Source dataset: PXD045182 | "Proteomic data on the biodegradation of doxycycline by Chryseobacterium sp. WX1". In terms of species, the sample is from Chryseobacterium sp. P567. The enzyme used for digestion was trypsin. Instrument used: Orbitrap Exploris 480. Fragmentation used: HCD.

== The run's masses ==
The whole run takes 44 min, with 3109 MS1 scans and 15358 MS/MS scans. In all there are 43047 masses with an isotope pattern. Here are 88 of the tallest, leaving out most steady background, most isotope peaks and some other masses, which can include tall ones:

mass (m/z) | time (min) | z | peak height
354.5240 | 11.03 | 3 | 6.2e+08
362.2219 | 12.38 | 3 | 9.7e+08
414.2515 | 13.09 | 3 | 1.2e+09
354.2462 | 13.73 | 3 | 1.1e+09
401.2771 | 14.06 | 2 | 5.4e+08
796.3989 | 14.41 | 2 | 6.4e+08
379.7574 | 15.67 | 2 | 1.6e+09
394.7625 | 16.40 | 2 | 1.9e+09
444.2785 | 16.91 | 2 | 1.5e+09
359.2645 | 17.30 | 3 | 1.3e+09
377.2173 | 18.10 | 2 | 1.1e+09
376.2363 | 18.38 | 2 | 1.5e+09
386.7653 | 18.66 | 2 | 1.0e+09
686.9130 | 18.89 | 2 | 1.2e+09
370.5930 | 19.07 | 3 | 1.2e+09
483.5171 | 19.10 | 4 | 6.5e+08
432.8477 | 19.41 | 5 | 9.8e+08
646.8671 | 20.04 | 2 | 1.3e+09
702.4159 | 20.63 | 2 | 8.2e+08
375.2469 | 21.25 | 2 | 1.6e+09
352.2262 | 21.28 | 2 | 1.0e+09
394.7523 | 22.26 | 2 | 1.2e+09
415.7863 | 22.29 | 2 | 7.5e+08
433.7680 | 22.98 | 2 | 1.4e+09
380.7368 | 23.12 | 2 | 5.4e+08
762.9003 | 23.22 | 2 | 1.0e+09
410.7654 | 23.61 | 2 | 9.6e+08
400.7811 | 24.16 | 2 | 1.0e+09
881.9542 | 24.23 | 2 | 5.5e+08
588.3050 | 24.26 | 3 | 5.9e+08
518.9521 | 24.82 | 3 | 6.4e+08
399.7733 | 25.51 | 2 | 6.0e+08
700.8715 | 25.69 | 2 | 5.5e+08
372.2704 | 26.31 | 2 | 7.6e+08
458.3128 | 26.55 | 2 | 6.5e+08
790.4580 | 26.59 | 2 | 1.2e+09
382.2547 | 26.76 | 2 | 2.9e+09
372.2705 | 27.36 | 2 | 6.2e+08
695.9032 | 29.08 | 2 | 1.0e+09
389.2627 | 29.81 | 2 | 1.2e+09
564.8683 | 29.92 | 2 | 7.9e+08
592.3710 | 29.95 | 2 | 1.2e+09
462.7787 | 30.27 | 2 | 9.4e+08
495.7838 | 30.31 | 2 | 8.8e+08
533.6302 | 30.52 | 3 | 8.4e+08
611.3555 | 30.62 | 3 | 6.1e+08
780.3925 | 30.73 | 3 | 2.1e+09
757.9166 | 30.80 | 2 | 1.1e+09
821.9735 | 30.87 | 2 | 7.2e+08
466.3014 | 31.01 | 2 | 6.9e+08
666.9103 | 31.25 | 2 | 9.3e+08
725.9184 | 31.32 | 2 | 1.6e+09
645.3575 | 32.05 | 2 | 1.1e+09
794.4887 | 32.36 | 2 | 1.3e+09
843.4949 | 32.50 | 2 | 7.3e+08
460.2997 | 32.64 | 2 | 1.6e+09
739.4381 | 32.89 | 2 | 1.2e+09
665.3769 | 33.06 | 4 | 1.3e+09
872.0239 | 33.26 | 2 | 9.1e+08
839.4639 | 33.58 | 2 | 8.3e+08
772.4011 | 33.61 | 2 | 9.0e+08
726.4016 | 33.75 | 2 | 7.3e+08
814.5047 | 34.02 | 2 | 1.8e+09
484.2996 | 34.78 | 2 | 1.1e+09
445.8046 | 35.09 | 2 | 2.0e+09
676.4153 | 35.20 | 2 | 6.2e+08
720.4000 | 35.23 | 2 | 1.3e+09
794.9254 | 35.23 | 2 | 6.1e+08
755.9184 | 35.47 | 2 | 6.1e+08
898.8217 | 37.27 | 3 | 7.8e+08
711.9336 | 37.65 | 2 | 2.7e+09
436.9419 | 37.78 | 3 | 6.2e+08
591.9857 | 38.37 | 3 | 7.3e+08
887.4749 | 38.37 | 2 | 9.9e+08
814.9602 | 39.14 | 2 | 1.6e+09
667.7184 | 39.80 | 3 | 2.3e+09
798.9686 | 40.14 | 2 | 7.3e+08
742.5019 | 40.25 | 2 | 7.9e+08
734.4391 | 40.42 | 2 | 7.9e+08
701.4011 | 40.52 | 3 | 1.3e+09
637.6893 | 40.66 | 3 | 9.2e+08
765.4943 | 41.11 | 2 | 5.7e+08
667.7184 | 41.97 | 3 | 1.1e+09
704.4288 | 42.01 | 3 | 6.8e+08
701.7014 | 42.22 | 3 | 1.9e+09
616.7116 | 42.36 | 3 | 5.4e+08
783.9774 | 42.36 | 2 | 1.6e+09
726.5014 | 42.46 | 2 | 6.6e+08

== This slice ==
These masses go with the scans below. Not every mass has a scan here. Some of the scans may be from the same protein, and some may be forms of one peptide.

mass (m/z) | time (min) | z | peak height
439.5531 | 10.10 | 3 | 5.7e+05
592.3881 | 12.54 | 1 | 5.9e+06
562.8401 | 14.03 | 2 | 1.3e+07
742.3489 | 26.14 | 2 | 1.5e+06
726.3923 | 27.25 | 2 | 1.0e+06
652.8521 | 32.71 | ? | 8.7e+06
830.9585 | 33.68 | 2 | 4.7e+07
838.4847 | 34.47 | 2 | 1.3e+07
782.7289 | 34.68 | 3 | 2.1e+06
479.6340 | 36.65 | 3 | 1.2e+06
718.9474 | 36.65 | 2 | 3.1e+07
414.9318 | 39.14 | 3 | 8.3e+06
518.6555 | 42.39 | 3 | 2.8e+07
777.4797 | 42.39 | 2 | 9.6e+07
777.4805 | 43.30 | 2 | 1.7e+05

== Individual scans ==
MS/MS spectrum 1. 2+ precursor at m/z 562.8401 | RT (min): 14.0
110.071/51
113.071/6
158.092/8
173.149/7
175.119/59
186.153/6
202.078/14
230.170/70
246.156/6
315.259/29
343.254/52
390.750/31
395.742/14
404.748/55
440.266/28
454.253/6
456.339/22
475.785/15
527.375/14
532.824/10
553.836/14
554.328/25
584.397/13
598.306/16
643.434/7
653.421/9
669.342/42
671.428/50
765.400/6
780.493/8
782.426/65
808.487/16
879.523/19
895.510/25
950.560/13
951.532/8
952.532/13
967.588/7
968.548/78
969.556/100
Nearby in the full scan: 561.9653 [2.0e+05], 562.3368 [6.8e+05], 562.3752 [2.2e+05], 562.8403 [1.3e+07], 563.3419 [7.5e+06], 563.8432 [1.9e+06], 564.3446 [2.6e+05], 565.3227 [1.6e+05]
Proposed peptides:
#1 (+229.16)-LIAGSHAAR - 99%
Source protein: Universal stress protein (EU348_21840, A0A411DTN8, Chryseobacterium indologenes)
Annotated peaks: 175.119 (y_1), 246.156 (y_2), 454.253 (y_4), 598.306 (y_6), 669.342 (y_7), 782.426 (y_8), 343.254 (b_1), 456.339 (b_2), 527.375 (b_3), 584.397 (b_4), 671.428 (b_5), 808.487 (b_6), 404.748 (b_6^2), 879.523 (b_7), 440.266 (b_7^2), 950.560 (b_8), 475.785 (b_8^2), 158.092 (y_1-17), 765.400 (y_8-17), 653.421 (b_5-18), 395.742 (b_6-18^2), 315.259 (a_1), 643.434 (a_5), 780.493 (a_6), 553.836 (precursor-18^2), 554.328 (precursor-17^2), 110.071 (Imm-H), 230.170 (tag ion)

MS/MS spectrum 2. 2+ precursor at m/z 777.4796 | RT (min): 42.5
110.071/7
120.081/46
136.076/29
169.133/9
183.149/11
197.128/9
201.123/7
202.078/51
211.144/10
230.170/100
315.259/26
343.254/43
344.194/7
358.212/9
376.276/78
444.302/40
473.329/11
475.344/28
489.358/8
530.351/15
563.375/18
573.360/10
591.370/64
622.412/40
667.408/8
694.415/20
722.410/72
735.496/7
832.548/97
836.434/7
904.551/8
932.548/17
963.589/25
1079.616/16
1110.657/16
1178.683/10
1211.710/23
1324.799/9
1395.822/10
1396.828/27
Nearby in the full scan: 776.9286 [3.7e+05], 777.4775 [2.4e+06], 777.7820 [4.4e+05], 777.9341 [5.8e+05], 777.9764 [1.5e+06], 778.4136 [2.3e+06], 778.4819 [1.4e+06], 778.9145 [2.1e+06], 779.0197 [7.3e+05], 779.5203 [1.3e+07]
Proposed peptides:
#1 (+229.16)-LTFMPIFVK(+229.16) - 99%
Source protein: Dihydrolipoamide acetyltransferase component of pyruvate dehydrogenase complex (EG352_04380, A0AAD0YYC0, Chryseobacterium indologenes)
Annotated peaks: 376.276 (y_1), 475.344 (y_2), 622.412 (y_3), 735.496 (y_4), 832.548 (y_5), 963.589 (y_6), 1110.657 (y_7), 1211.710 (y_8), 343.254 (b_1), 444.302 (b_2), 591.370 (b_3), 722.410 (b_4), 932.548 (b_6), 1079.616 (b_7), 1178.683 (b_8), 573.360 (b_3-18), 315.259 (a_1), 563.375 (a_3), 694.415 (a_4), 904.551 (a_6), 183.149 (internal PI-28), 211.144 (internal PI), 358.212 (internal PIF), 120.081 (Imm-F), 230.170 (tag ion)

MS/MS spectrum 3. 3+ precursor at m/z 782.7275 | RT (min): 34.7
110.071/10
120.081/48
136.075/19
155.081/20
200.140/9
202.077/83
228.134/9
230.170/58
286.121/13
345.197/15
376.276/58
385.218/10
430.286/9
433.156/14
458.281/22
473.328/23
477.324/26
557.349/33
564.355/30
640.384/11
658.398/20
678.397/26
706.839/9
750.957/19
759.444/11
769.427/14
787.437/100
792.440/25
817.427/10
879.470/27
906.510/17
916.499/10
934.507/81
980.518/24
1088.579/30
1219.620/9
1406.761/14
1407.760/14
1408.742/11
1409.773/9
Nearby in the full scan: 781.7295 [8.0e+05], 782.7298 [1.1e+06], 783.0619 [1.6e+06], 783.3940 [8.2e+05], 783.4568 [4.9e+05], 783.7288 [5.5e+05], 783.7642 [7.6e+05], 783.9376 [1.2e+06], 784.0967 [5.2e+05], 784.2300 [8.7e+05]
Proposed peptides:
#1 (+229.16)-DIVTEFPGMM(+15.99)TSNNSTK(+229.16) - 95%
Source protein: Uncharacterized protein (EU348_21435, A0A411DTF6, Chryseobacterium indologenes)
Annotated peaks: 376.276 (y_1), 477.324 (y_2), 564.355 (y_3), 678.397 (y_4), 792.440 (y_5), 879.470 (y_6), 980.518 (y_7), 706.839 (y_11^2), 345.197 (b_1), 458.281 (b_2), 557.349 (b_3), 658.398 (b_4), 787.437 (b_5), 934.507 (b_6), 1088.579 (b_8), 1219.620 (b_9), 640.384 (b_4-18), 769.427 (b_5-18), 916.499 (b_6-18), 430.286 (a_2), 759.444 (a_5), 906.510 (a_6), 155.081 (internal PG), 286.121 (internal PGM), 433.156 (internal PGMM(+15.99)), 120.081 (Imm-F), 230.170 (tag ion)

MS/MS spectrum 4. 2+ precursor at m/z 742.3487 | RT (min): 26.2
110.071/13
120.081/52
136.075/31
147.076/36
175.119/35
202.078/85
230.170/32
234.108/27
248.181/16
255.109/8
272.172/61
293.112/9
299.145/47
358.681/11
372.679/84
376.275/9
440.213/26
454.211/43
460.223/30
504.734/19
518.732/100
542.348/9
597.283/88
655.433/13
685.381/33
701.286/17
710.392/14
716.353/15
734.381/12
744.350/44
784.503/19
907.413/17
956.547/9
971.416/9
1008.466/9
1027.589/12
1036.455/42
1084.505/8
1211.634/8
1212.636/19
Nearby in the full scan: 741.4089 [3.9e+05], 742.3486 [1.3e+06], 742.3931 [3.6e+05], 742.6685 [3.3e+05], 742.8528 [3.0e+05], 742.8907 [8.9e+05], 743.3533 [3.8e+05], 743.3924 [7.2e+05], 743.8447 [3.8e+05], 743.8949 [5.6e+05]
Proposed peptides:
#1 (+229.16)-DDHFYEITSQ - 99%
Source protein: Uncharacterized protein (EU348_21435, A0A411DTF6, Chryseobacterium indologenes)
Annotated peaks: 147.076 (y_1), 234.108 (y_2), 460.223 (b_2), 597.283 (b_3), 744.350 (b_4), 907.413 (b_5), 454.211 (b_5^2), 1036.455 (b_6), 518.732 (b_6^2), 716.353 (a_4), 1008.466 (a_6), 293.112 (internal YE), 110.071 (Imm-H), 120.081 (Imm-F), 136.075 (Imm-Y), 230.170 (tag ion)

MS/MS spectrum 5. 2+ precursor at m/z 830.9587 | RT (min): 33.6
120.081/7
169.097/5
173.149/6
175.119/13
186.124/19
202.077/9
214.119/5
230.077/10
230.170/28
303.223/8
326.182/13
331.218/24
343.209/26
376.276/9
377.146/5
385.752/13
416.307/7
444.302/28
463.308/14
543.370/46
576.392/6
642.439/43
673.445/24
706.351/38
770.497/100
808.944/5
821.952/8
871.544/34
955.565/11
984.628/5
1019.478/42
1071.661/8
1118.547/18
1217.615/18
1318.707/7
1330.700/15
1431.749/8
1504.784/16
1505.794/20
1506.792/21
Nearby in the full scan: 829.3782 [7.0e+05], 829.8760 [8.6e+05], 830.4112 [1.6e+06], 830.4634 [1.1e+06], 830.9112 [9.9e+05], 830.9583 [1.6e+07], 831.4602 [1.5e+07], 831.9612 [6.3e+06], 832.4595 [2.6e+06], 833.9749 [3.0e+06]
Proposed peptides:
#1 (+229.16)-TIVVPTDFSEPAR - 99%
Source protein: Universal stress protein (EU348_21840, A0A411DTN8, Chryseobacterium indologenes)
Annotated peaks: 175.119 (y_1), 343.209 (y_3), 706.351 (y_6), 1019.478 (y_9), 1118.547 (y_10), 1217.615 (y_11), 1330.700 (y_12), 331.218 (b_1), 444.302 (b_2), 543.370 (b_3), 642.439 (b_4), 955.565 (b_7), 1318.707 (b_10), 326.182 (y_3-17), 303.223 (a_1), 416.307 (a_2), 821.952 (precursor-18^2), 169.097 (internal PA), 120.081 (Imm-F), 230.170 (tag ion)

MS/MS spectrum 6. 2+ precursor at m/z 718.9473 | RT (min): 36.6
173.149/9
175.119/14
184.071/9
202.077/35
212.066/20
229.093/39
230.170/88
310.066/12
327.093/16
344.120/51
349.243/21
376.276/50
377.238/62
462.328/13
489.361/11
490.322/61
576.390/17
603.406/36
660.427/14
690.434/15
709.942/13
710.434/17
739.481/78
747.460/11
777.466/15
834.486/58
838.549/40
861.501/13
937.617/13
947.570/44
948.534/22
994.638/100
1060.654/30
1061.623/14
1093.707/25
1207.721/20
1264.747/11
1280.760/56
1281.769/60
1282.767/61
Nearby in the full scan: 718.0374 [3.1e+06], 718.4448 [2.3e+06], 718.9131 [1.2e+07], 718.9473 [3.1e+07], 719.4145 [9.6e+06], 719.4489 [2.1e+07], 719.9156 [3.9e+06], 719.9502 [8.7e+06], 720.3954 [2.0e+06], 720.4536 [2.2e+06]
Proposed peptides:
#1 (+229.16)-FLLGSNSIK(+229.16) - 99%
Source protein: Universal stress protein (EU348_21840, A0A411DTN8, Chryseobacterium indologenes)
Annotated peaks: 376.276 (y_1), 489.361 (y_2), 576.390 (y_3), 690.434 (y_4), 777.466 (y_5), 834.486 (y_6), 947.570 (y_7), 1060.654 (y_8), 377.238 (b_1), 490.322 (b_2), 603.406 (b_3), 660.427 (b_4), 747.460 (b_5), 861.501 (b_6), 948.534 (b_7), 1061.623 (b_8), 349.243 (a_1), 462.328 (a_2), 709.942 (precursor-18^2), 710.434 (precursor-17^2), 230.170 (tag ion)

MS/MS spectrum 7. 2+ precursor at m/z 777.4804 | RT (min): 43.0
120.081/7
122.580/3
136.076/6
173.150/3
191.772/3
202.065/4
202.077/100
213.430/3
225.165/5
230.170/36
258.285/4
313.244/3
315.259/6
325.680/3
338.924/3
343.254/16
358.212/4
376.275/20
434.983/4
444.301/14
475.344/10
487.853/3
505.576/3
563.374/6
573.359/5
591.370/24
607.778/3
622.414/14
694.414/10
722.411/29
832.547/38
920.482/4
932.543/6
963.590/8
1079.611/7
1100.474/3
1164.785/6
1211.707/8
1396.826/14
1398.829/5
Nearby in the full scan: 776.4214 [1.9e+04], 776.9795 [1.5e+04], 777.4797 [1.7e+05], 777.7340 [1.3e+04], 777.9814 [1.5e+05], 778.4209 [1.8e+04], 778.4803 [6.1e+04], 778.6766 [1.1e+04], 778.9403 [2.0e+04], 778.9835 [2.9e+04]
Same precursor as scan 2. Recurring here: that scan's b_6, b_7, y_1, y_2, y_3, y_5, y_6 and y_8.
Proposed peptides:
#1 (+229.16)-LTFMPIFVK(+229.16) - 99%
Source protein: Dihydrolipoamide acetyltransferase component of pyruvate dehydrogenase complex (EG352_04380, A0AAD0YYC0, Chryseobacterium indologenes)
Annotated peaks: 376.275 (y_1), 475.344 (y_2), 622.414 (y_3), 832.547 (y_5), 963.590 (y_6), 1211.707 (y_8), 343.254 (b_1), 444.301 (b_2), 591.370 (b_3), 722.411 (b_4), 932.543 (b_6), 1079.611 (b_7), 573.359 (b_3-18), 315.259 (a_1), 563.374 (a_3), 694.414 (a_4), 358.212 (internal PIF), 120.081 (Imm-F), 230.170 (tag ion)

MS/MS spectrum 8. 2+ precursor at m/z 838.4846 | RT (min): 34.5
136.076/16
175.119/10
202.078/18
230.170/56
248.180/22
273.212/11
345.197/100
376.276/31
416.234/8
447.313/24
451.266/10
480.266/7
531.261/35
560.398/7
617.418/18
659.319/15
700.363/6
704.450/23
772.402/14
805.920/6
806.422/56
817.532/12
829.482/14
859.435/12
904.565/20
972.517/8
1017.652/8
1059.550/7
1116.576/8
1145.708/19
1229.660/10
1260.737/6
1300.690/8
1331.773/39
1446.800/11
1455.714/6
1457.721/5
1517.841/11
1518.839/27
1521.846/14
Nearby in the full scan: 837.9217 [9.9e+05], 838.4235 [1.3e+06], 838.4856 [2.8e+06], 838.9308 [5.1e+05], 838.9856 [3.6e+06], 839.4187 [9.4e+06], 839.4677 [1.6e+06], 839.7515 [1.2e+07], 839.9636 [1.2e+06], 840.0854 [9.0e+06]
Proposed peptides:
#1 (+229.16)-N(+0.98)ADQLSLSGLAK(+229.16) - 99%
Source protein: Dihydrolipoamide acetyltransferase component of pyruvate dehydrogenase complex (EG352_04380, A0AAD0YYC0, Chryseobacterium indologenes)
Annotated peaks: 376.276 (y_1), 447.313 (y_2), 560.398 (y_3), 617.418 (y_4), 704.450 (y_5), 817.532 (y_6), 904.565 (y_7), 1017.652 (y_8), 1145.708 (y_9), 1260.737 (y_10), 1331.773 (y_11), 345.197 (b_1), 416.234 (b_2), 531.261 (b_3), 659.319 (b_4), 772.402 (b_5), 859.435 (b_6), 972.517 (b_7), 1059.550 (b_8), 1116.576 (b_9), 1229.660 (b_10), 1300.690 (b_11), 829.482 (precursor-18^2), 230.170 (tag ion)

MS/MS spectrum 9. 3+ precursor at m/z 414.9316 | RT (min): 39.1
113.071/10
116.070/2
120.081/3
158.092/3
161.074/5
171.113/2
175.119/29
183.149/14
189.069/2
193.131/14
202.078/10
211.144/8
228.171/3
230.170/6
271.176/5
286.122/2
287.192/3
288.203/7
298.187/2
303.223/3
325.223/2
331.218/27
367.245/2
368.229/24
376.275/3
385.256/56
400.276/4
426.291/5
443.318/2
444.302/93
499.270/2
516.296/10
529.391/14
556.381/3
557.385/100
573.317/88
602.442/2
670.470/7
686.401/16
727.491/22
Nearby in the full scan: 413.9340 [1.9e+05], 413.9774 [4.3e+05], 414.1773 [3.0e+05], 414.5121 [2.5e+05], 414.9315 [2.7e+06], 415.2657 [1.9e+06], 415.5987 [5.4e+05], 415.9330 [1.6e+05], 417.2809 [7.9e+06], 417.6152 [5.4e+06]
Proposed peptides:
#1 (+229.16)-TLLIGMPIR - 99%
Source protein: NH(3)-dependent NAD(+) synthetase (nadE, A0A411DJC9, Chryseobacterium indologenes)
Annotated peaks: 175.119 (y_1), 288.203 (y_2), 385.256 (y_3), 193.131 (y_3^2), 516.296 (y_4), 573.317 (y_5), 686.401 (y_6), 331.218 (b_1), 444.302 (b_2), 557.385 (b_3), 670.470 (b_4), 727.491 (b_5), 158.092 (y_1-17), 271.176 (y_2-17), 367.245 (y_3-18), 368.229 (y_3-17), 499.270 (y_4-17), 426.291 (b_2-18), 303.223 (a_1), 529.391 (a_3), 161.074 (internal GM-28), 171.113 (internal IG), 183.149 (internal PI-28), 189.069 (internal GM), 211.144 (internal PI), 286.122 (internal GMP), 230.170 (tag ion)

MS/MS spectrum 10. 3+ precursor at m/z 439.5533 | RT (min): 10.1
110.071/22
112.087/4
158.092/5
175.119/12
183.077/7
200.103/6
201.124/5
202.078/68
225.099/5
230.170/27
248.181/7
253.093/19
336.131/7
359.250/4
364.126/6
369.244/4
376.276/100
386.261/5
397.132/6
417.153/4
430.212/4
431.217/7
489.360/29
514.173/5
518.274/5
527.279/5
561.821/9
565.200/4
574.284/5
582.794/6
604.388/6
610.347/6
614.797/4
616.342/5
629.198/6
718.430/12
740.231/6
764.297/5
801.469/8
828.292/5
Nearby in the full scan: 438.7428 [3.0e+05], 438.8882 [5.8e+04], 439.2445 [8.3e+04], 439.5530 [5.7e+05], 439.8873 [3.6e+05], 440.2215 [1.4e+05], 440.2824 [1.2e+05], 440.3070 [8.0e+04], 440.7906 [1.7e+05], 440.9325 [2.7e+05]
Proposed peptides:
#1 AQDHM(+15.99)NDLK(+229.16) - 99%
Source protein: NH(3)-dependent NAD(+) synthetase (nadE, A0A411DJC9, Chryseobacterium indologenes)
Annotated peaks: 376.276 (y_1), 489.360 (y_2), 604.388 (y_3), 718.430 (y_4), 200.103 (b_2), 828.292 (b_7), 359.250 (y_1-17), 801.469 (y_5-64), 614.797 (y_8-17^2), 183.077 (b_2-17), 764.297 (b_7-64), 225.099 (internal DH-28), 253.093 (internal DH), 514.173 (internal DHM(+15.99)N), 110.071 (Imm-H), 230.170 (tag ion)

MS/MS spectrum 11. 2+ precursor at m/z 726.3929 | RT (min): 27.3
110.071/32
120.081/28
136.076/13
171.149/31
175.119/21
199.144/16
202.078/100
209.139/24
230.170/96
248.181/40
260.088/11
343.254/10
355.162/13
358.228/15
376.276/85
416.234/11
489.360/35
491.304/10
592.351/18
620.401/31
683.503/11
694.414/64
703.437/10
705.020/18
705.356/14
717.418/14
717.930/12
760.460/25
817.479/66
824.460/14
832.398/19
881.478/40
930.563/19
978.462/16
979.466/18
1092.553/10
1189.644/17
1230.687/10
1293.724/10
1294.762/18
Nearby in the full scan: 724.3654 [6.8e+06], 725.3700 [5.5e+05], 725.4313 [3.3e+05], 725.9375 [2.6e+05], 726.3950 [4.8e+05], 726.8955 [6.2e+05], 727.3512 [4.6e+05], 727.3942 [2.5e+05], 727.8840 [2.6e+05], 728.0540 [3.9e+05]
Proposed peptides:
#1 VVDGSLGGM(+15.99)MLK(+229.16) - 98%
Source protein: Dihydrolipoamide acetyltransferase component of pyruvate dehydrogenase complex (EG352_04380, A0AAD0YYC0, Chryseobacterium indologenes)
Annotated peaks: 376.276 (y_1), 489.360 (y_2), 620.401 (y_3), 824.460 (y_5), 881.478 (y_6), 199.144 (b_2), 832.398 (b_9), 703.437 (y_4-64), 760.460 (y_5-64), 817.479 (y_6-64), 930.563 (y_7-64), 1189.644 (y_10-64), 171.149 (a_2), 260.088 (internal DGS), 230.170 (tag ion)

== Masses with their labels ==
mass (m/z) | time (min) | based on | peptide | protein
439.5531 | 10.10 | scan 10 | AQDHM(+15.99)NDLK(+229.16) | nadE
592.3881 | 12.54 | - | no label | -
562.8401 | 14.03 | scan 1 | (+229.16)-LIAGSHAAR | Universal stress protein (A0A411DTN8)
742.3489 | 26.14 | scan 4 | (+229.16)-DDHFYEITSQ | Uncharacterized protein (A0A411DTF6)
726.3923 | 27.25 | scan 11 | VVDGSLGGM(+15.99)MLK(+229.16) | Dihydrolipoamide acetyltransferase component of pyruvate dehydrogenase complex (A0AAD0YYC0)
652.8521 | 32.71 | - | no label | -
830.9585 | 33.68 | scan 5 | (+229.16)-TIVVPTDFSEPAR | Universal stress protein (A0A411DTN8)
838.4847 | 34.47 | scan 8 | (+229.16)-N(+0.98)ADQLSLSGLAK(+229.16) | Dihydrolipoamide acetyltransferase component of pyruvate dehydrogenase complex (A0AAD0YYC0)
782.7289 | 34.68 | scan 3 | (+229.16)-DIVTEFPGMM(+15.99)TSNNSTK(+229.16) | Uncharacterized protein (A0A411DTF6)
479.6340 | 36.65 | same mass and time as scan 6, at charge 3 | (+229.16)-FLLGSNSIK(+229.16) | Universal stress protein (A0A411DTN8)
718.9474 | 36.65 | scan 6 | (+229.16)-FLLGSNSIK(+229.16) | Universal stress protein (A0A411DTN8)
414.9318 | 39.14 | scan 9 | (+229.16)-TLLIGMPIR | nadE
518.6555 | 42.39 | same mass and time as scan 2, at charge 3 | (+229.16)-LTFMPIFVK(+229.16) | Dihydrolipoamide acetyltransferase component of pyruvate dehydrogenase complex (A0AAD0YYC0)
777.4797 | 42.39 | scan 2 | (+229.16)-LTFMPIFVK(+229.16) | Dihydrolipoamide acetyltransferase component of pyruvate dehydrogenase complex (A0AAD0YYC0)
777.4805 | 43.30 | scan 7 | (+229.16)-LTFMPIFVK(+229.16) | Dihydrolipoamide acetyltransferase component of pyruvate dehydrogenase complex (A0AAD0YYC0)

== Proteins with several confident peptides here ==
- Scans 1, 5 and 6: 3 peptides of Universal stress protein (EU348_21840, A0A411DTN8, Chryseobacterium indologenes). These scans cover residues 3-15, 132-140 and 263-271 of its 291 residues.
- Scans 2, 7, 8 and 11: 3 peptides of Dihydrolipoamide acetyltransferase component of pyruvate dehydrogenase complex (EG352_04380, A0AAD0YYC0, Chryseobacterium indologenes). These scans cover residues 258-266, 313-324 and 409-420 of its 435 residues.
- Scans 3 and 4: 2 peptides of Uncharacterized protein (EU348_21435, A0A411DTF6, Chryseobacterium indologenes). These scans cover residues 80-96 and 106-115 of its 161 residues.
- Scans 9 and 10: 2 peptides of NH(3)-dependent NAD(+) synthetase (nadE, A0A411DJC9, Chryseobacterium indologenes). These scans cover residues 50-58 and 67-75 of its 263 residues.